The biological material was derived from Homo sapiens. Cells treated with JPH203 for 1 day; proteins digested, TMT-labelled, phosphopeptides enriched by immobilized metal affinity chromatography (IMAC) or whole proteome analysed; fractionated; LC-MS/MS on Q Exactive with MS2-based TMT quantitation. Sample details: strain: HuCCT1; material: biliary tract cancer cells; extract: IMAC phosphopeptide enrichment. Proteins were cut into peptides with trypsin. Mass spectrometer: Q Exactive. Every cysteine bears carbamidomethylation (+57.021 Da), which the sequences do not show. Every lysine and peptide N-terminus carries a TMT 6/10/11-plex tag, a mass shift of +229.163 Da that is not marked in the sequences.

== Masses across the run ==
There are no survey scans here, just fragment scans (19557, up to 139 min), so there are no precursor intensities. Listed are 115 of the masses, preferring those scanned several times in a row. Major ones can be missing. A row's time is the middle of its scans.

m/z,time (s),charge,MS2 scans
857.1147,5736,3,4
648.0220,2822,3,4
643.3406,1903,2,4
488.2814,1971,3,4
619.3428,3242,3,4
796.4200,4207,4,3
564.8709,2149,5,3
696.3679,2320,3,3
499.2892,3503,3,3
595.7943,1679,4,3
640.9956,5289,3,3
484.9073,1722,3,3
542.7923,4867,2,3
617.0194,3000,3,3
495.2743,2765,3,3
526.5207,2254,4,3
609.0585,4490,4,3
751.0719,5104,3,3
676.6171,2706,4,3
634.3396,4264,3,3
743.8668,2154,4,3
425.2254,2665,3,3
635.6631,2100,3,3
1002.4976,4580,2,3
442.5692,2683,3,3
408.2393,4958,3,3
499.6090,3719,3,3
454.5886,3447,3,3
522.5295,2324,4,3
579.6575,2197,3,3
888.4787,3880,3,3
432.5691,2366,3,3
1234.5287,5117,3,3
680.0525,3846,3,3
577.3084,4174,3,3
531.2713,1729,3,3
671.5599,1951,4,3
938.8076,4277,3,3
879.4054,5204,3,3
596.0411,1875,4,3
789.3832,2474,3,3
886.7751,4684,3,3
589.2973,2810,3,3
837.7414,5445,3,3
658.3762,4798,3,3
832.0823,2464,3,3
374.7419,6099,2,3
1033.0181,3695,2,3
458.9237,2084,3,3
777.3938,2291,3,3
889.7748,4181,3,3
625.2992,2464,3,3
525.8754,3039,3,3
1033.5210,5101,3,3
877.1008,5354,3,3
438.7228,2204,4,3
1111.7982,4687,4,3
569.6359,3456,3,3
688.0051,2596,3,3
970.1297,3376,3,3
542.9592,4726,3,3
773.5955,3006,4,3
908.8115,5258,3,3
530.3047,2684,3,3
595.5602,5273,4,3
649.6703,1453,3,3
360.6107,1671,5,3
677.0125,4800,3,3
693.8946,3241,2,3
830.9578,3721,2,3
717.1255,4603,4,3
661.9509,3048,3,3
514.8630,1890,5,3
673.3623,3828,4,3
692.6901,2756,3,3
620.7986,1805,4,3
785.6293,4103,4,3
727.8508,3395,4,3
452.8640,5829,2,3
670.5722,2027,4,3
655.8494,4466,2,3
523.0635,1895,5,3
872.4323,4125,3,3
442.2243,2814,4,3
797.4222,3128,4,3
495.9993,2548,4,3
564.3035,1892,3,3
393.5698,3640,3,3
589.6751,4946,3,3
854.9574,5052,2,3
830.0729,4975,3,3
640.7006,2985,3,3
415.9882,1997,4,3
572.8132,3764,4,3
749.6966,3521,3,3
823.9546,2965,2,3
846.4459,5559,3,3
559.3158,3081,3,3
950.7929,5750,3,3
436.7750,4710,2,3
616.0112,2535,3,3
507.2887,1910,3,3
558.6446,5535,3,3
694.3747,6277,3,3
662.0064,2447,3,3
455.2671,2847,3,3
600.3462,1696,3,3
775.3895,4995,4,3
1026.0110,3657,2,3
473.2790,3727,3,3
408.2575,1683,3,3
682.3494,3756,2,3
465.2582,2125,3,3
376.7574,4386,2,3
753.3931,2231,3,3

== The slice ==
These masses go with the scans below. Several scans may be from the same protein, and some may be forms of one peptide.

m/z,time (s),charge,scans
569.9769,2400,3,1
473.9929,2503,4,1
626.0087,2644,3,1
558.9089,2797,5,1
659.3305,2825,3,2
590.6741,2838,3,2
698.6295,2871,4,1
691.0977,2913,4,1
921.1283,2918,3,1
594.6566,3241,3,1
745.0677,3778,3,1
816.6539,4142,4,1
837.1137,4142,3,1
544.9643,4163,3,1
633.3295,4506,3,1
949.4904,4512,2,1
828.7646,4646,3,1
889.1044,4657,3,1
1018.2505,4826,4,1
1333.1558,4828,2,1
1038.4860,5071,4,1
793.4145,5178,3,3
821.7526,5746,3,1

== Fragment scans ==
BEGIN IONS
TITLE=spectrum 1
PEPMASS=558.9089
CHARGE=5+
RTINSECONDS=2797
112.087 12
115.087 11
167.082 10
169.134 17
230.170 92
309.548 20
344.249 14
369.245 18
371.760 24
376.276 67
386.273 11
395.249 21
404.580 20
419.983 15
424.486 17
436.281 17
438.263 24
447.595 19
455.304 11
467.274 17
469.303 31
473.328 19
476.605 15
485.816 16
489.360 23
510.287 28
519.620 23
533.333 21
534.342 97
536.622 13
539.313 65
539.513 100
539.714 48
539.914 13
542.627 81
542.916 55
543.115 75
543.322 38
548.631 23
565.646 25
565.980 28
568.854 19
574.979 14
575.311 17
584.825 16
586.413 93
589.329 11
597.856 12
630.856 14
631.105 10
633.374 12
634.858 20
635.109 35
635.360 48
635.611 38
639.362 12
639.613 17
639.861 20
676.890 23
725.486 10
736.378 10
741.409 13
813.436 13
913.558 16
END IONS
Ions assigned: 112.087 imm(R-NH3) | 230.170 cleaved tag | 371.760 y4++ | 376.276 y1 | 386.273 b1 | 404.580 b6+++ | 436.281 y5++ | 447.595 b7+++ | 469.303 b4-NH3++ | 476.605 b8+++ | 485.816 y6++ | 489.360 y2 | 519.620 b9+++ | 533.333 b5-NH3++ | 534.342 y7++ | 539.313 prec-H3PO4^5 | 539.513 prec-H3PO4^5 M+1 | 539.714 prec-H3PO4^5 M+2 | 539.914 prec-H3PO4^5 M+3 | 568.854 y8-H3PO4++ | 586.413 y3 | 597.856 b6-NH3++ | 633.374 y9-H3PO4++ | 676.890 y10-H3PO4++ | 725.486 y4-NH3 | 741.409 y11-H3PO4++ | 813.436 b10-H3PO4++
Possible sequences:
1) RPNKQEESES(+79.97)PVERPLK, probability 98%

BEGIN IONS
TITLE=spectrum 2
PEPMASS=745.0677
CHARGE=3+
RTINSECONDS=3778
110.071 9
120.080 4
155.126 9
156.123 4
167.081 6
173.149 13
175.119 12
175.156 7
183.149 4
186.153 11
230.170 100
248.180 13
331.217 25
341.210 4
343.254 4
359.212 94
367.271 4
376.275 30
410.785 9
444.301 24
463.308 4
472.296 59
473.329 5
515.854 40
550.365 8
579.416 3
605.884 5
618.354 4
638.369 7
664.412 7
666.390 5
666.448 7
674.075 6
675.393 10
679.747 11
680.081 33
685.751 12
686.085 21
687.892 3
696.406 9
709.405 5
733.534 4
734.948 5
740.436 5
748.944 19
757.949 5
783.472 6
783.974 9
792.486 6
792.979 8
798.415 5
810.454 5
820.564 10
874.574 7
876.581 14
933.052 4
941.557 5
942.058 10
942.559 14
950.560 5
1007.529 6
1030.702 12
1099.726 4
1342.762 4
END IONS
Ions assigned: 230.170 cleaved tag | 331.217 a1 | 359.212 b1 | 367.271 y2++ | 376.275 y1 | 410.785 y3++ | 444.301 a2 | 472.296 b2 | 515.854 y5++ | 550.365 y6-H3PO4++ | 638.369 b4-H3PO4 | 709.405 b5-H3PO4 | 733.534 y2 | 810.454 b6-H3PO4 | 820.564 y3 | 1030.702 y5 | 1099.726 y6-H3PO4
Possible sequences:
1) EIPS(+79.97)ATQS(+79.97)PISKK, probability 75%
2) EIPSAT(+79.97)QS(+79.97)PISKK, probability 25%

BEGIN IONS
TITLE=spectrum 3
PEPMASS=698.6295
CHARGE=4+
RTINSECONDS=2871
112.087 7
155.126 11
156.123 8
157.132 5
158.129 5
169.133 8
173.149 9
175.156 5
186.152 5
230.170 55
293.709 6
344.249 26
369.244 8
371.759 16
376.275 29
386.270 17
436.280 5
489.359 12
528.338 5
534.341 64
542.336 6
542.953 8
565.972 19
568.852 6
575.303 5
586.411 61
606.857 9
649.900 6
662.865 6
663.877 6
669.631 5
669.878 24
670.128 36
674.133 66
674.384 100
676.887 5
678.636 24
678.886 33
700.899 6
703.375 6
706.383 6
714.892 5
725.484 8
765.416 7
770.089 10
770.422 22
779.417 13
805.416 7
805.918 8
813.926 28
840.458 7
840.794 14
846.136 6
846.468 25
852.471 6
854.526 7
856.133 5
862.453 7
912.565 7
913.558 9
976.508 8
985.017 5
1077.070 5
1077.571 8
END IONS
Compared with scan 1, the neutral mass is about 0.98 Da heavier. Recurring here: scan 1's b1, y1, y2, y3, y4++, y5++ and y7++.
Ions assigned: 112.087 imm(R-NH3) | 230.170 cleaved tag | 293.709 y3++ | 371.759 y4++ | 376.275 y1 | 386.270 b1 | 436.280 y5++ | 489.359 y2 | 534.341 y7++ | 542.336 b5++ | 568.852 y8-H2O++ | 586.411 y3 | 606.857 b6++ | 662.865 b7-NH3++ | 674.133 prec-H3PO4++++ | 674.384 prec-H3PO4++++ M+1 | 676.887 y10-H3PO4++ | 725.484 y4-NH3 | 813.926 b10-H3PO4++ | 854.526 y5-NH3 | 862.453 b11-H3PO4++ | 976.508 b13-H3PO4++
Possible sequences:
1) RPN(+0.98)KQEES(+79.97)ESPVERPLK, probability 60%
2) RPNKQ(+0.98)EES(+79.97)ESPVERPLK, probability 30%

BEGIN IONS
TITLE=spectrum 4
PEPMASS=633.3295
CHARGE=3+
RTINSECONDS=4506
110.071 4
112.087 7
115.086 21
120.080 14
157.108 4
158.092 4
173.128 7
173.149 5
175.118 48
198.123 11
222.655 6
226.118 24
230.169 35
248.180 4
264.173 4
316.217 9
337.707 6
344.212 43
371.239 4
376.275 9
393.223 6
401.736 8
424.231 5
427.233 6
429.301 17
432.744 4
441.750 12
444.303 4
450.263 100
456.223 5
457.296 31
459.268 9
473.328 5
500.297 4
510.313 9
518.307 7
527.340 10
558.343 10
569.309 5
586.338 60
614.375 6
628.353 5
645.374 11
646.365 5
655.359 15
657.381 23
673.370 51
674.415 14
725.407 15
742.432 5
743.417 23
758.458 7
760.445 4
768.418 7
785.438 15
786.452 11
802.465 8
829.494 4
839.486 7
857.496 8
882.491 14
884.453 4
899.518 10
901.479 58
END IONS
Ions assigned: 112.087 imm(R-NH3) | 120.080 imm(F) | 157.108 y1-H2O | 158.092 y1-NH3 | 175.118 y1 | 198.123 int PQ-CO | 222.655 y3++ | 226.118 int PQ | 230.169 cleaved tag | 264.173 y4-H3PO4++ | 316.217 a1 | 337.707 y5-H3PO4++ | 344.212 b1 | 401.736 y6-H3PO4++ | 429.301 a2 | 444.303 y3 | 450.263 y7-H3PO4++ | 457.296 b2 | 527.340 y4-H3PO4 | 558.343 a3 | 569.309 b3-NH3 | 586.338 b3 | 645.374 a4 | 655.359 b4-H2O | 673.370 b4 | 758.458 a5 | 786.452 b5 | 802.465 y6-H3PO4 | 884.453 b6-NH3 | 899.518 y7-H3PO4 | 901.479 b6
Possible sequences:
1) NLESIDPQFT(+79.97)IRR, probability 99%

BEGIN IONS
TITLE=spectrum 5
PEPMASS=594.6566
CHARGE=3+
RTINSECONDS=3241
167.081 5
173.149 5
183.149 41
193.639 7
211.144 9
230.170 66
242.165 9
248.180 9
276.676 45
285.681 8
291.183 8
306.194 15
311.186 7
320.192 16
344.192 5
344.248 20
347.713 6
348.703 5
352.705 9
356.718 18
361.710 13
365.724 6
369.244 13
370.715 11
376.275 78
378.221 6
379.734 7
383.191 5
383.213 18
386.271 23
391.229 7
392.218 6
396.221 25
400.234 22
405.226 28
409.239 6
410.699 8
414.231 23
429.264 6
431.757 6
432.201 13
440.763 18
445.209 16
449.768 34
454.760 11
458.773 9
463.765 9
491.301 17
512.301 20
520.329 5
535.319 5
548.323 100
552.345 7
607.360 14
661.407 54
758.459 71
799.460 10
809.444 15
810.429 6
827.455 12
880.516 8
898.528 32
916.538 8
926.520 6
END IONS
Ions assigned: 183.149 int PL-CO | 193.639 b1++ | 211.144 int PL | 230.170 cleaved tag | 242.165 b2++ | 276.676 b3-H3PO4++ | 320.192 b4-H3PO4++ | 370.715 b5-H3PO4++ | 376.275 y1 | 378.221 y9+++ | 379.734 y5++ | 383.191 int PLGD | 386.271 b1 | 410.699 b5-H2O++ | 414.231 b6-H3PO4++ | 429.264 y6++ | 463.765 b7-H3PO4++ | 491.301 y2 | 548.323 y3 | 552.345 b3-H3PO4 | 661.407 y4 | 758.459 y5 | 827.455 b6-H3PO4 | 926.520 b7-H3PO4
Possible sequences:
1) RPS(+79.97)STSVPLGDK, probability 80%
2) RPSS(+79.97)TSVPLGDK, probability 15%

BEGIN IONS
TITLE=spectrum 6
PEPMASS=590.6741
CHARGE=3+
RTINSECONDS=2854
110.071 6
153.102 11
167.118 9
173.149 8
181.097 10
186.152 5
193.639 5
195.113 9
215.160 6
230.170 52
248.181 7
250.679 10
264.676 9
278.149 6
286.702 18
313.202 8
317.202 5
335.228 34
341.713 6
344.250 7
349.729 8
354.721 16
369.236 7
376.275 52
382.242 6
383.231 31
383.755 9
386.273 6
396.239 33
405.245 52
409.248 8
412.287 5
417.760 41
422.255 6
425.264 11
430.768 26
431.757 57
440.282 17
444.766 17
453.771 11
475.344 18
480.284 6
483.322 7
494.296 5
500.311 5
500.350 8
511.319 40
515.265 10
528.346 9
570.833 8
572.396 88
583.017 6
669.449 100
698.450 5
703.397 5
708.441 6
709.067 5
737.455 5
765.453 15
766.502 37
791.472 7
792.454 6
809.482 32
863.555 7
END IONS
Ions assigned: 167.118 int PP-CO | 193.639 b1++ | 195.113 int PP | 230.170 cleaved tag | 264.676 b3++ | 286.702 y3++ | 313.202 b4++ | 335.228 y4++ | 354.721 b5-H3PO4++ | 376.275 y1 | 383.755 y5++ | 386.273 b1 | 405.245 b6-H3PO4++ | 440.282 b2-NH3 | 453.771 b7-H3PO4++ | 475.344 y2 | 500.350 a3 | 511.319 b3-NH3 | 528.346 b3 | 572.396 y3 | 669.449 y4 | 708.441 b5-H3PO4 | 766.502 y5 | 809.482 b6-H3PO4 | 863.555 y6
Possible sequences:
1) RAAPT(+79.97)TPPPPVK, probability 85%
2) RAAPTT(+79.97)PPPPVK, probability 15%

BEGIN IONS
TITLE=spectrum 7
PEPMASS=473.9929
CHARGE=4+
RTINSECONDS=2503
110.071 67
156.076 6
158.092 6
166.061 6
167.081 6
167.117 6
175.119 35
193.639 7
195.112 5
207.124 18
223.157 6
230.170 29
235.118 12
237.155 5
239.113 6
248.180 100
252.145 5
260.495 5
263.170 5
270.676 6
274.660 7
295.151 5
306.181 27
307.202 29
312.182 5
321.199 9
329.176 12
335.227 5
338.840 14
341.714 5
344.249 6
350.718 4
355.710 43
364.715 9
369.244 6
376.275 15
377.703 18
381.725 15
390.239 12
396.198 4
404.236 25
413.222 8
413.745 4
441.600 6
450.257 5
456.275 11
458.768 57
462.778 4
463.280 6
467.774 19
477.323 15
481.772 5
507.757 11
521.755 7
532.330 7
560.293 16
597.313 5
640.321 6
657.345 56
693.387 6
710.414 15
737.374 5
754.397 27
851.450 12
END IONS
Ions assigned: 110.071 imm(H) | 158.092 y1-NH3 | 167.117 int PP-CO | 175.119 y1 | 193.639 b1++ | 195.112 int PP | 207.124 int PH-CO | 230.170 cleaved tag | 235.118 int PH | 237.155 b2++ | 239.113 int TH | 295.151 y2-NH3 | 321.199 b4++ | 329.176 y5++ | 355.710 b5-H3PO4++ | 377.703 y6++ | 396.198 y3-NH3 | 404.236 b6-H3PO4++ | 413.222 y3 | 456.275 b2-NH3 | 521.755 b7++ | 560.293 y4 | 640.321 y5-NH3 | 657.345 y5 | 710.414 b5-H3PO4 | 737.374 y6-NH3 | 754.397 y6 | 851.450 y7
Possible sequences:
1) RSPAS(+79.97)PHPPPFTHR, probability 99%

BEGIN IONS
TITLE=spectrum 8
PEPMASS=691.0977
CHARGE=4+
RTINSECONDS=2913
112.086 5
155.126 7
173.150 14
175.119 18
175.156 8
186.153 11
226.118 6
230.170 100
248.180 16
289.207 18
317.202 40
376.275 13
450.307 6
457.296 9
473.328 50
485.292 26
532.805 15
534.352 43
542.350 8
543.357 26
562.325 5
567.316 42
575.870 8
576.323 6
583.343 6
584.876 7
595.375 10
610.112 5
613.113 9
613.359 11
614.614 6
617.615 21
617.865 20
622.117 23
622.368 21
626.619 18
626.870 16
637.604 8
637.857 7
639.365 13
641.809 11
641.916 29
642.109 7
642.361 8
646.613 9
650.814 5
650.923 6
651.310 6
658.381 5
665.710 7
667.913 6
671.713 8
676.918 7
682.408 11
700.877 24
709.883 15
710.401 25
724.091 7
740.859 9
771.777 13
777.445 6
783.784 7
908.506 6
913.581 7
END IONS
Ions assigned: 112.086 imm(R-NH3) | 226.118 int APG | 230.170 cleaved tag | 289.207 a1 | 317.202 b1 | 376.275 y1 | 450.307 y4-H3PO4++ | 457.296 a3 | 473.328 y2 | 485.292 b3 | 532.805 b9++ | 534.352 y6-H3PO4++ | 542.350 y3-H3PO4 | 567.316 b10-H3PO4++ | 583.343 y6++ | 584.876 y7-H3PO4++ | 639.365 b5 | 682.408 a6 | 710.401 b6 | 908.506 b8
Possible sequences:
1) SPAPGAPTRS(+79.97)PS(+79.97)TPAKS(+79.97)PK, probability 55%
2) SPAPGAPTRS(+79.97)PST(+79.97)PAKS(+79.97)PK, probability 40%

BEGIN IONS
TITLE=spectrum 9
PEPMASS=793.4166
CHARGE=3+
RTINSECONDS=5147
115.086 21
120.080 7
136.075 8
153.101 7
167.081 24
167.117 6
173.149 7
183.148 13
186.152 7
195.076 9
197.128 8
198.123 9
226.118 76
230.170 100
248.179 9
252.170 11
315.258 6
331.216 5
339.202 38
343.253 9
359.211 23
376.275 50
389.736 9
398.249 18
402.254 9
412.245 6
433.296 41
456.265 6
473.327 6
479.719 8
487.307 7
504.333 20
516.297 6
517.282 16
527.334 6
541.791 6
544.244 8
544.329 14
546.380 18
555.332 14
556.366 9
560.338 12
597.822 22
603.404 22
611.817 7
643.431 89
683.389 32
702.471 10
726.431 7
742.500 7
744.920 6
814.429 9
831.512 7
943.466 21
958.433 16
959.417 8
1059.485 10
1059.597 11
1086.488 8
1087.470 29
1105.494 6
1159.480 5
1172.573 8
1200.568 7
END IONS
Ions assigned: 230.170 cleaved tag | 331.216 a1 | 359.211 b1 | 376.275 y1 | 456.265 b2 | 487.307 y2-NH3 | 504.333 y2 | 527.334 a3 | 555.332 b3 | 603.404 y3 | 683.389 b4 | 702.471 y4 | 831.512 y5
Possible sequences:
1) EPVQIELS(+79.97)PPM(+15.99)EVVQK as its M+1 isotope, probability 98%
Probable co-eluting peptide: ATNES(+79.97)EDEIPQLVPIGK, charge 3, m/z 793.41; its peaks: 402.254 b2 | 433.296 y2 | 516.297 b3 | 546.380 y3 | 643.431 y4 | 742.500 y5

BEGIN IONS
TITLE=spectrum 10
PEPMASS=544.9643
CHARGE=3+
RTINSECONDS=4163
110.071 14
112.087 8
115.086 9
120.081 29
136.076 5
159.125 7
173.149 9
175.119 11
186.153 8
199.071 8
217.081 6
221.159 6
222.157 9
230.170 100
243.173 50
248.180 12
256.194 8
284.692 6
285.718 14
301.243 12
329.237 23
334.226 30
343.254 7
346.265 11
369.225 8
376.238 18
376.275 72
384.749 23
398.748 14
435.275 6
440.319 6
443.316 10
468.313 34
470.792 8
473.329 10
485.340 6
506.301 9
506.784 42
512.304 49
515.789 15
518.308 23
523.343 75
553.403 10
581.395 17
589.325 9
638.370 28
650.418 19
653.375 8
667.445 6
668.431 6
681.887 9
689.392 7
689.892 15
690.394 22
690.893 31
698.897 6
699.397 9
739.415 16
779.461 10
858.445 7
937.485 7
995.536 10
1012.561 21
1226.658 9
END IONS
Ions assigned: 112.087 imm(R-NH3) | 120.081 imm(F) | 199.071 int TD-H2O | 217.081 int TD | 230.170 cleaved tag | 243.173 b2++ | 301.243 a1 | 329.237 b1 | 334.226 b4-H3PO4++ | 376.275 y1 | 398.748 b5-H3PO4++ | 468.313 b2-NH3 | 485.340 b2 | 506.784 b7-H3PO4++ | 512.304 prec-H3PO4+++ | 523.343 y2 | 581.395 b3-NH3 | 638.370 y3 | 667.445 b4-H3PO4 | 739.415 y4 | 937.485 y6-H3PO4 | 1012.561 b7-H3PO4
Possible sequences:
1) VRLS(+79.97)ETDFK, probability 99%

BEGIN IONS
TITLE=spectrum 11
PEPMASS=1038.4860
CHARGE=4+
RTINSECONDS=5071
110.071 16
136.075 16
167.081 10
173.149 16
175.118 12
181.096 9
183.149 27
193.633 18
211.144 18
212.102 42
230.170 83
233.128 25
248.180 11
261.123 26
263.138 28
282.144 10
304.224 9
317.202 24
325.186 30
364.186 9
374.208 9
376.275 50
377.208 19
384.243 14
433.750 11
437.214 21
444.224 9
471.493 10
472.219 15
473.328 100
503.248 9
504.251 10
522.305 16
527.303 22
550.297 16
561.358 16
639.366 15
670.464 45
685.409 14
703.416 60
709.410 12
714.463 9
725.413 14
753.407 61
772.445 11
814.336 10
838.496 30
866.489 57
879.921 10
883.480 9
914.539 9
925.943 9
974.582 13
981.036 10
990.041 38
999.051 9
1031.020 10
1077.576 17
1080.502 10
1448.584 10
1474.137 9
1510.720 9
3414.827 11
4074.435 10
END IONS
Ions assigned: 110.071 imm(H) | 136.075 imm(Y) | 230.170 cleaved tag | 317.202 b1 | 325.186 int NIP | 374.208 int PYL | 376.275 y1 | 437.214 int PPQN | 472.219 int PNPY | 503.248 int PYLE | 504.251 int PYLE M+1 | 550.297 int PPQNI | 639.366 b4 | 685.409 y4-H2O | 703.416 y4 | 725.413 a5 | 753.407 b5 | 772.445 y5-H3PO4 | 838.496 a6 | 866.489 b6 | 1077.576 b8
Possible sequences:
1) SPPQNIPNPYLEDTVPINVCGGHS(+79.97)QQQS(+79.97)PTEK as its M+1 isotope, probability 45%
2) SPPQNIPNPY(+79.97)LEDTVPINVCGGHSQQQS(+79.97)PTEK as its M+1 isotope, probability 30%
3) SPPQNIPNPYLEDT(+79.97)VPINVCGGHSQQQS(+79.97)PTEK as its M+1 isotope, probability 15%

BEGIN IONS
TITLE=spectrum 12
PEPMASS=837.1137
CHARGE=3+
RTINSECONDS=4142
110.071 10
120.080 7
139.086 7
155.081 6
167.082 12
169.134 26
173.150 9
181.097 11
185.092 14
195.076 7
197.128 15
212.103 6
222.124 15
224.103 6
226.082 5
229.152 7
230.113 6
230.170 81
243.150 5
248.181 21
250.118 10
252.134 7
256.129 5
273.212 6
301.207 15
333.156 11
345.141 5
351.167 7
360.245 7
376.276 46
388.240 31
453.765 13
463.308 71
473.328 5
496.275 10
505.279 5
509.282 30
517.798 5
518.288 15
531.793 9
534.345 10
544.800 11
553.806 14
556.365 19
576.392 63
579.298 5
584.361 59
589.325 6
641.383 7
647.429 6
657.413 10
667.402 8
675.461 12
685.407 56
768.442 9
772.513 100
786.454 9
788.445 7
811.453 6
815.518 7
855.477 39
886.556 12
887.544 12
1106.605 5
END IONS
Ions assigned: 167.082 int SP-H2O | 169.134 int PV-CO | 185.092 int SP | 197.128 int PV | 212.103 int NP | 230.113 int TQ | 230.170 cleaved tag | 273.212 a1 | 301.207 b1 | 360.245 a2 | 376.276 y1 | 388.240 b2 | 463.308 y2 | 556.365 a4 | 576.392 y3 | 584.361 b4 | 657.413 a5 | 667.402 b5-H2O | 675.461 y4 | 685.407 b5 | 768.442 b6-H2O | 772.513 y5 | 786.454 b6 | 855.477 b7-H3PO4 | 886.556 y6
Possible sequences:
1) ASPVTTS(+79.97)PTAATTQNPVLSK, probability 90%

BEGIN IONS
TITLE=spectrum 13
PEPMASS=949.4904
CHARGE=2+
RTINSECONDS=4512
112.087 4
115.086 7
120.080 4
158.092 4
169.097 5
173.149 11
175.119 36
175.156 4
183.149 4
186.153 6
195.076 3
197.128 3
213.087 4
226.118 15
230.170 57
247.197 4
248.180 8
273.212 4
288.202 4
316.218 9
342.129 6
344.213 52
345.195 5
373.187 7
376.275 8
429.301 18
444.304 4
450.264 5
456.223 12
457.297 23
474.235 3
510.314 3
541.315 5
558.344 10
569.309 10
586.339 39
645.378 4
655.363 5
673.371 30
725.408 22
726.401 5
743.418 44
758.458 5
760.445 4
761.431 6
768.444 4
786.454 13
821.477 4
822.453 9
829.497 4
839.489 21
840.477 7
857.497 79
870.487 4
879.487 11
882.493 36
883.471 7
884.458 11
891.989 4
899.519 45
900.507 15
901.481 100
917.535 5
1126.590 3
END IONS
Same neutral mass as scan 4, at another charge and at about the same time. Shared peaks include that scan's b1, b2, b3, b4, b5, b6, y1 and y3.
Ions assigned: 112.087 imm(R-NH3) | 120.080 imm(F) | 158.092 y1-NH3 | 175.119 y1 | 213.087 int DP | 226.118 int PQ | 230.170 cleaved tag | 316.218 a1 | 344.213 b1 | 373.187 int PQF | 429.301 a2 | 444.304 y3 | 450.264 y7-H3PO4++ | 457.297 b2 | 558.344 a3 | 569.309 b3-NH3 | 586.339 b3 | 645.378 a4 | 655.363 b4-H2O | 673.371 b4 | 758.458 a5 | 768.444 b5-H2O | 786.454 b5 | 883.471 b6-H2O | 884.458 b6-NH3 | 899.519 y7-H3PO4 | 900.507 prec-H3PO4++ | 901.481 b6 | 1126.590 b8
Possible sequences:
1) NLESIDPQFT(+79.97)IRR, probability 99%

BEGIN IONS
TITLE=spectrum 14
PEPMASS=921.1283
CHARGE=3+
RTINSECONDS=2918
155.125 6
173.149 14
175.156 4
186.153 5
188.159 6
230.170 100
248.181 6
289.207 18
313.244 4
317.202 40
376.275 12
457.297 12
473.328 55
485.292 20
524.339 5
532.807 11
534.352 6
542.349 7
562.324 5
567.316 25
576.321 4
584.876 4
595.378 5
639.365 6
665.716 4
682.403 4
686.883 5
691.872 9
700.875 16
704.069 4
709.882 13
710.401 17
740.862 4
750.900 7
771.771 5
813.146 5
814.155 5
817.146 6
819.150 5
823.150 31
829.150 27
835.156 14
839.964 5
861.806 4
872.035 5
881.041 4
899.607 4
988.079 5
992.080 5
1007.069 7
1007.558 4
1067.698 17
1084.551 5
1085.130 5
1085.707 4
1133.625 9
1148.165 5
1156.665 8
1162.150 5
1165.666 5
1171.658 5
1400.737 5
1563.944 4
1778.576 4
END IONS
Ions assigned: 230.170 cleaved tag | 289.207 a1 | 317.202 b1 | 376.275 y1 | 457.297 a3 | 473.328 y2 | 485.292 b3 | 532.807 b9++ | 534.352 y6-H3PO4++ | 542.349 y3-H3PO4 | 567.316 b10-H3PO4++ | 584.876 y7-H3PO4++ | 639.365 b5 | 682.403 a6 | 710.401 b6 | 899.607 y4-H3PO4 | 1067.698 y6-H3PO4 | 1133.625 b10-H3PO4 | 1165.666 y6
Possible sequences:
1) SPAPGAPTRS(+79.97)PS(+79.97)TPAKS(+79.97)PK, probability 60%
2) SPAPGAPTRS(+79.97)PST(+79.97)PAKS(+79.97)PK, probability 35%

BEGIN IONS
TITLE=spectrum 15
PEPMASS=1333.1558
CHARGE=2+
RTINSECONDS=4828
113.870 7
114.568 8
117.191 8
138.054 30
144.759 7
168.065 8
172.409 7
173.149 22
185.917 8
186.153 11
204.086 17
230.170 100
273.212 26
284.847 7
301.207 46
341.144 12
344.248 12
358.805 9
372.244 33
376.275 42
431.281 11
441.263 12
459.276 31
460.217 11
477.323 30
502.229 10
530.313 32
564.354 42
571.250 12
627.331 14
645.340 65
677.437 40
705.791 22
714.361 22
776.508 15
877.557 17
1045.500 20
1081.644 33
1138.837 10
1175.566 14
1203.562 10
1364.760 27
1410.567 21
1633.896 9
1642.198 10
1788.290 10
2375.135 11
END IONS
Ions assigned: 230.170 cleaved tag | 273.212 a1 | 301.207 b1 | 341.144 int PADG | 344.248 a2 | 372.244 b2 | 376.275 y1 | 431.281 a3 | 441.263 b3-H2O | 459.276 b3 | 477.323 y2 | 530.313 b4 | 564.354 y3 | 627.331 b5-H2O | 645.340 b5 | 677.437 y4 | 714.361 b6-H3PO4 | 776.508 y5 | 877.557 y6 | 1045.500 b9-H3PO4 | 1081.644 y8 | 1203.562 b11-H3PO4 | 1364.760 y11
Possible sequences:
1) AASADS(+79.97)TTEGTPADGFTVLSTK, probability 50%
2) AASADSTTEGT(+79.97)PADGFTVLSTK, probability 20%
3) AASADST(+79.97)TEGTPADGFTVLSTK, probability 15%
4) AASADSTT(+79.97)EGTPADGFTVLSTK, probability 10%

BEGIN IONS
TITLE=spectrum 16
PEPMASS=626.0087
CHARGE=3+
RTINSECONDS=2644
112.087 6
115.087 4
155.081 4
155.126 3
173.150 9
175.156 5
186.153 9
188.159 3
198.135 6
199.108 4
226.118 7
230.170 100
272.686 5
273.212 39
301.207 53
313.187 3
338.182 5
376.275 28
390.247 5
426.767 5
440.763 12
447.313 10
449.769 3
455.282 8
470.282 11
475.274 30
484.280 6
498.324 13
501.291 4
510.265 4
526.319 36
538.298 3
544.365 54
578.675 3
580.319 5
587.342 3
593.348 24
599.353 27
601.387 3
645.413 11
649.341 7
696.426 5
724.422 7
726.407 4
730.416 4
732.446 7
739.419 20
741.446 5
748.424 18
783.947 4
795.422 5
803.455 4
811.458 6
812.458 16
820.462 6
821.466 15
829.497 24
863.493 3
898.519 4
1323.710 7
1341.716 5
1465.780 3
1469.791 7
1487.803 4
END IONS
Ions assigned: 112.087 imm(R-NH3) | 155.081 int PG | 199.108 int PT | 226.118 int PGA | 230.170 cleaved tag | 272.686 y3++ | 273.212 a1 | 301.207 b1 | 376.275 y1 | 440.763 b7++ | 447.313 y2 | 455.282 b3 | 475.274 b8-H3PO4++ | 498.324 a4 | 526.319 b4 | 544.365 y3 | 580.319 int PGAPTR | 593.348 prec-H3PO4+++ | 645.413 y4 | 696.426 a6 | 724.422 b6 | 732.446 y5 | 739.419 y13-H3PO4++ | 829.497 y6 | 863.493 b7-NH3 | 898.519 y7-H3PO4
Possible sequences:
1) APGAPTRS(+79.97)PSTPAK, probability 99%

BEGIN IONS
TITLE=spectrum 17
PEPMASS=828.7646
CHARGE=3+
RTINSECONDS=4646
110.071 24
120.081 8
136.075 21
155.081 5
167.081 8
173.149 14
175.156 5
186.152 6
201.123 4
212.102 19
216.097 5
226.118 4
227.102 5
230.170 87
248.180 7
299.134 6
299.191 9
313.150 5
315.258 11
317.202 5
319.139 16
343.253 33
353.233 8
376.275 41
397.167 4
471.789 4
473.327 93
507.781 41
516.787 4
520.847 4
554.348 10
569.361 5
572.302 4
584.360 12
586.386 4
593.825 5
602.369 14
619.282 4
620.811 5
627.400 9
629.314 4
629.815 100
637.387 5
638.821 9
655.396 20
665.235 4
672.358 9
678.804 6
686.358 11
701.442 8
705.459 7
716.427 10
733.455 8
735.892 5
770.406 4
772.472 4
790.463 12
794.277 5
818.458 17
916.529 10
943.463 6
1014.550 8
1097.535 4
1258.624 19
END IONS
Ions assigned: 120.081 imm(F) | 201.123 int VT | 216.097 int SGA | 227.102 int EP | 230.170 cleaved tag | 376.275 y1 | 473.327 y2 | 507.781 b7-H3PO4++ | 569.361 b3-NH3 | 572.302 b8-H3PO4++ | 584.360 y3-H2O | 586.386 b3 | 602.369 y3 | 629.815 b9-H3PO4++ | 678.804 b9++ | 686.358 b10-H3PO4++ | 701.442 y4 | 705.459 a4 | 716.427 b4-NH3 | 733.455 b4 | 735.892 b11-H3PO4++ | 772.472 y5 | 916.529 y7 | 1014.550 b7-H3PO4 | 1258.624 b9-H3PO4
Possible sequences:
1) RVTFPS(+79.97)DEDIVSGAVEPK, probability 99%

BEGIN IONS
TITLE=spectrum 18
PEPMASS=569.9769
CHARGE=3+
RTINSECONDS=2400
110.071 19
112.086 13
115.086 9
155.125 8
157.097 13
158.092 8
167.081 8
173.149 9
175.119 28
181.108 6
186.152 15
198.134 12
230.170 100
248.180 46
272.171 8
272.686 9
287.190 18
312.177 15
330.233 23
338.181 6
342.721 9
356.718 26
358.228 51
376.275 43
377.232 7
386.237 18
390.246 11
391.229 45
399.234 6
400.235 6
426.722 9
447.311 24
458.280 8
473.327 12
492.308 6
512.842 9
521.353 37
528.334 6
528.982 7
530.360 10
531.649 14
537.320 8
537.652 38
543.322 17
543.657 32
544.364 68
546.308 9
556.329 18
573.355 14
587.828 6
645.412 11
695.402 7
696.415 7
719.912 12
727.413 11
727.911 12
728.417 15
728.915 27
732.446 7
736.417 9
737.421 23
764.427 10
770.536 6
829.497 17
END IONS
Relative to scan 16, this peptide measures about 168.10 Da lighter. Shared peaks include scan 16's y1, y2, y3, y3++, y4, y5 and y6. Moved by the same mass, divided by the ion's charge: scan 16's b3 to 287.190 (b1 here), b4 to 358.228 (b2 here), b6 to 556.329 (b4 here), b7++ to 356.718 (b5++ here).
Ions assigned: 112.086 imm(R-NH3) | 230.170 cleaved tag | 272.686 y3++ | 287.190 b1 | 330.233 a2 | 356.718 b5++ | 358.228 b2 | 376.275 y1 | 391.229 b6-H3PO4++ | 447.311 y2 | 528.334 a4 | 537.320 prec-H3PO4+++ | 544.364 y3 | 556.329 b4 | 645.412 y4 | 695.402 b5-NH3 | 732.446 y5 | 829.497 y6
Possible sequences:
1) GAPTRS(+79.97)PSTPAK, probability 99%

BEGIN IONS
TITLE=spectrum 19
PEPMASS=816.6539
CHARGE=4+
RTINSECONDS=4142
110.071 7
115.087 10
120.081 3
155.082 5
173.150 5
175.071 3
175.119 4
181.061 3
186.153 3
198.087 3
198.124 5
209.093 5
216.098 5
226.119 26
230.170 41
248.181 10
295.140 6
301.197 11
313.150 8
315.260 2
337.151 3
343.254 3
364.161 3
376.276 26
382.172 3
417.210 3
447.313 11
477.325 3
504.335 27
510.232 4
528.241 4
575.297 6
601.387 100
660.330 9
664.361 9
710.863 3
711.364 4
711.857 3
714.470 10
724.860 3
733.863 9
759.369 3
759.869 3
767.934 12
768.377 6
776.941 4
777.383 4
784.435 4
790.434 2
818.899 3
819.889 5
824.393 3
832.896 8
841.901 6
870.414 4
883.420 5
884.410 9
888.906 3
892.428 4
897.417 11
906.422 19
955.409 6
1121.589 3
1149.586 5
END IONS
Ions assigned: 120.081 imm(F) | 155.082 int PG | 175.071 int SS | 198.087 int QS-H2O | 198.124 int PQ-CO | 216.098 int QS | 226.119 int PQ | 230.170 cleaved tag | 295.140 int PQS-H2O | 301.197 y4++ | 313.150 int PQS | 376.276 y1 | 447.313 y2 | 504.335 y3 | 528.241 int PQSSQ | 575.297 b7++ | 601.387 y4 | 660.330 b9-H3PO4++ | 664.361 b3 | 714.470 y5 | 733.863 b10-H3PO4++ | 777.383 b11-H3PO4++ | 841.901 b12-H3PO4++ | 906.422 b13-H3PO4++ | 955.409 b13++ | 1121.589 a7 | 1149.586 b7
Possible sequences:
1) YRDQQTQTS(+79.97)FSEEPQSSQLLPGAK, probability 65%
2) YRDQQTQT(+79.97)SFSEEPQSSQLLPGAK, probability 30%

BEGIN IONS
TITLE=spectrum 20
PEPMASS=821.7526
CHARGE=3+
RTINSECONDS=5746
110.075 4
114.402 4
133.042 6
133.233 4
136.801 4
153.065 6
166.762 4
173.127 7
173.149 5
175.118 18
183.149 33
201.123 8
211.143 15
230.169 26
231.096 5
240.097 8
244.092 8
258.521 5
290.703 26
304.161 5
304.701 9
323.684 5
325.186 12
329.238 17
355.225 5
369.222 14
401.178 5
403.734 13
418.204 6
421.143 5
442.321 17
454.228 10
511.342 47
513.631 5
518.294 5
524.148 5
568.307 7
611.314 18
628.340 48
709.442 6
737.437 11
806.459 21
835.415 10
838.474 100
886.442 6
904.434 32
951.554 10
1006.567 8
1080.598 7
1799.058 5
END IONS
Ions assigned: 133.042 imm(C(cam)) | 173.127 int SL-CO | 175.118 y1 | 183.149 int IP-CO | 201.123 int SL | 211.143 int IP | 230.169 cleaved tag | 231.096 int TE | 244.092 int NE | 304.161 y2 | 325.186 int PLN | 329.238 b1 | 401.178 y3-NH3 | 418.204 y3 | 442.321 b2 | 454.228 int PLNE | 511.342 b3-H3PO4 | 611.314 y5-NH3 | 628.340 y5 | 737.437 b5-H3PO4 | 835.415 b5 | 838.474 y7 | 904.434 b6-H2O | 951.554 y8 | 1080.598 y9
Possible sequences:
1) VLS(+79.97)PESLSCTEIPIPLNER, probability 99%

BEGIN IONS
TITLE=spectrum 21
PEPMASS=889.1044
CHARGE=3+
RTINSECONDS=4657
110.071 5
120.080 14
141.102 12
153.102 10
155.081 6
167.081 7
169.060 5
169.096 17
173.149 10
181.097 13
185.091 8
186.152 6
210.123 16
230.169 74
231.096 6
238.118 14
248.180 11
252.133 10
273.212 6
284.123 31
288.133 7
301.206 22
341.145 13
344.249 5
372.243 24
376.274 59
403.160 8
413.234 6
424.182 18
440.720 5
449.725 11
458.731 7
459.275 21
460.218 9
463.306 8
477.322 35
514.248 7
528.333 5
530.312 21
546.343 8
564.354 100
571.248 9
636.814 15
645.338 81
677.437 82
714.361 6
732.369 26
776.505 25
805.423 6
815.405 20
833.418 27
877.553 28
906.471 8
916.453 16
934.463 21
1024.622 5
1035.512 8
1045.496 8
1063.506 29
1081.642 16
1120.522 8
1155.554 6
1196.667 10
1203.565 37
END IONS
Ions assigned: 120.080 imm(F) | 141.102 int PA-CO | 169.096 int PA | 230.169 cleaved tag | 231.096 int TE | 273.212 a1 | 284.123 int PAD | 301.206 b1 | 341.145 int PADG | 344.249 a2 | 372.243 b2 | 376.274 y1 | 459.275 b3 | 477.322 y2 | 530.312 b4 | 546.343 y3-H2O | 564.354 y3 | 645.338 b5 | 677.437 y4 | 714.361 b6-H2O | 732.369 b6 | 776.505 y5 | 805.423 a7 | 815.405 b7-H2O | 833.418 b7 | 877.553 y6 | 906.471 a8 | 916.453 b8-H2O | 934.463 b8 | 1024.622 y7 | 1035.512 a9 | 1045.496 b9-H2O | 1063.506 b9 | 1081.642 y8 | 1120.522 b10 | 1196.667 y9 | 1203.565 b11-H3PO4
Possible sequences:
1) AASADSTTEGT(+79.97)PADGFTVLSTK, probability 99%

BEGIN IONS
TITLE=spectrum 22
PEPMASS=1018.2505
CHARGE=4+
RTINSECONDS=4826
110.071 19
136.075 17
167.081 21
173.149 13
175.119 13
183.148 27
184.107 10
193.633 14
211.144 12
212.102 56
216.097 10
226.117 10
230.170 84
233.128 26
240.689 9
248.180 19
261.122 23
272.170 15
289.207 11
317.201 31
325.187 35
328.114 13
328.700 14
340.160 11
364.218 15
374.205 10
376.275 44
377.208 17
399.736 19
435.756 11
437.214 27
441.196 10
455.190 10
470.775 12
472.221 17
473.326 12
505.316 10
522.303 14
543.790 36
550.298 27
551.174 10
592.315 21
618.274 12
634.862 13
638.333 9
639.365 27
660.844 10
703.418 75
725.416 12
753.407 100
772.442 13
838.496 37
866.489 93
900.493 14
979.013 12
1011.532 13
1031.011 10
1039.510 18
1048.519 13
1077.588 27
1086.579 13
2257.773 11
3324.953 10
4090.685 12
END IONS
Ions assigned: 110.071 imm(H) | 136.075 imm(Y) | 230.170 cleaved tag | 289.207 a1 | 317.201 b1 | 325.187 int NIP | 340.160 int PQN | 374.205 int PYL | 376.275 y1 | 437.214 int PPQN | 472.221 int PNPY | 505.316 y2 | 550.298 int PPQNI | 618.274 int PYLED | 639.365 b4 | 703.418 y4 | 725.416 a5 | 753.407 b5 | 772.442 y5-H3PO4 | 838.496 a6 | 866.489 b6 | 900.493 y6-H3PO4 | 1039.510 y17-H3PO4++ | 1077.588 b8
Possible sequences:
1) SPPQNIPNPYLEDTVPINVCGGHSQQQS(+79.97)PTEK, probability 90%

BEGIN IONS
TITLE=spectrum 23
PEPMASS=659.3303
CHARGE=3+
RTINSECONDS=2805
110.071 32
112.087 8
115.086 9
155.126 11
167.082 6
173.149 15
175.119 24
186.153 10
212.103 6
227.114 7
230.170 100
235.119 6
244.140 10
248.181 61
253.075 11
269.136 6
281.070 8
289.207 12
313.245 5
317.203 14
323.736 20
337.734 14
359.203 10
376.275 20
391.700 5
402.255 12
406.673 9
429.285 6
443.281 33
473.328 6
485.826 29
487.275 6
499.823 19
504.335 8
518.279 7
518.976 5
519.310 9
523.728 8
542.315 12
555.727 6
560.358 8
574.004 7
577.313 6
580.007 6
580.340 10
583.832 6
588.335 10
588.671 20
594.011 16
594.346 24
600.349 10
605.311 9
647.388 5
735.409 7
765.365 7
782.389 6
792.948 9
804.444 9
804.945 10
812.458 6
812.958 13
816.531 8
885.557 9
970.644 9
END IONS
Ions assigned: 112.087 imm(R-NH3) | 175.119 y1 | 230.170 cleaved tag | 244.140 y2-H3PO4 | 289.207 a1 | 317.203 b1 | 337.734 b2++ | 443.281 b4++ | 487.275 y4-H3PO4 | 499.823 b5++ | 647.388 b8-H3PO4++ | 885.557 b4
Possible sequences:
1) SKPNLPS(+79.97)ESRS(+79.97)R, probability 70%
2) SKPNLPS(+79.97)ES(+79.97)RSR, probability 20%
3) SKPNLPSES(+79.97)RS(+79.97)R, probability 10%

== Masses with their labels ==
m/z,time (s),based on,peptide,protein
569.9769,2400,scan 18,GAPTRS(+79.97)PSTPAK,MYBBP1A
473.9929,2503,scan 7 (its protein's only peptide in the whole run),RSPAS(+79.97)PHPPPFTHR,CPEB4 (rests on one peptide)
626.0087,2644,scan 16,APGAPTRS(+79.97)PSTPAK,MYBBP1A
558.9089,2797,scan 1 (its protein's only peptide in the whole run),RPNKQEESES(+79.97)PVERPLK,SRPK1 (rests on one peptide)
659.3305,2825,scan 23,SKPNLPS(+79.97)ESRS(+79.97)R (site uncertain),SRSF4
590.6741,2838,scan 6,RAAPT(+79.97)TPPPPVK (site uncertain),NCKIPSD
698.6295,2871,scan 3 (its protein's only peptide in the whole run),RPN(+0.98)KQEES(+79.97)ESPVERPLK (uncertain),SRPK1 (rests on one peptide)
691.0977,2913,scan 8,SPAPGAPTRS(+79.97)PS(+79.97)TPAKS(+79.97)PK (site uncertain),MYBBP1A
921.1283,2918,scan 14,SPAPGAPTRS(+79.97)PS(+79.97)TPAKS(+79.97)PK (site uncertain),MYBBP1A
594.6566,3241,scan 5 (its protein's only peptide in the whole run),RPS(+79.97)STSVPLGDK (site uncertain),NDE1 (rests on one peptide)
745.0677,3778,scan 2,EIPS(+79.97)ATQS(+79.97)PISKK (site uncertain),MYBBP1A
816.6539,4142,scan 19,YRDQQTQTS(+79.97)FSEEPQSSQLLPGAK (site uncertain),JCAD
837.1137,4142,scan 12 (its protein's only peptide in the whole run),ASPVTTS(+79.97)PTAATTQNPVLSK,LCOR (or a close relative) (rests on one peptide)
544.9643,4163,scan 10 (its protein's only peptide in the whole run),VRLS(+79.97)ETDFK,WTAP (rests on one peptide)
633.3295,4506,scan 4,NLESIDPQFT(+79.97)IRR,LRCH1
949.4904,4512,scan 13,NLESIDPQFT(+79.97)IRR,LRCH1
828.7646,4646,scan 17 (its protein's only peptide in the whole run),RVTFPS(+79.97)DEDIVSGAVEPK,PPP1R37 (rests on one peptide)
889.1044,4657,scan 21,AASADSTTEGT(+79.97)PADGFTVLSTK,MACROH2A1
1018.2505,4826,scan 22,SPPQNIPNPYLEDTVPINVCGGHSQQQS(+79.97)PTEK,JCAD
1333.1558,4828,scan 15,AASADS(+79.97)TTEGTPADGFTVLSTK (site uncertain),MACROH2A1
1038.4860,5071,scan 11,SPPQNIPNPYLEDTVPINVCGGHS(+79.97)QQQS(+79.97)PTEK as its M+1 isotope (site uncertain),JCAD
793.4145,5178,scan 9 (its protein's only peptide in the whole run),EPVQIELS(+79.97)PPM(+15.99)EVVQK as its M+1 isotope,REST (rests on one peptide)
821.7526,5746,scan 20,VLS(+79.97)PESLSCTEIPIPLNER,JCAD

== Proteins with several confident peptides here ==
- Scans 2, 8, 14, 16 and 18: 4 peptides of Myb-binding protein 1A (MYBBP1A, Q9BQG0). These scans cover residues 1156-1168 and 1232-1250 of its 1328 residues.
- Scans 11, 19, 20 and 22: 3 peptides of Junctional cadherin 5-associated protein (JCAD, Q9P266). These scans cover residues 235-253, 348-379 and 686-709 of its 1359 residues.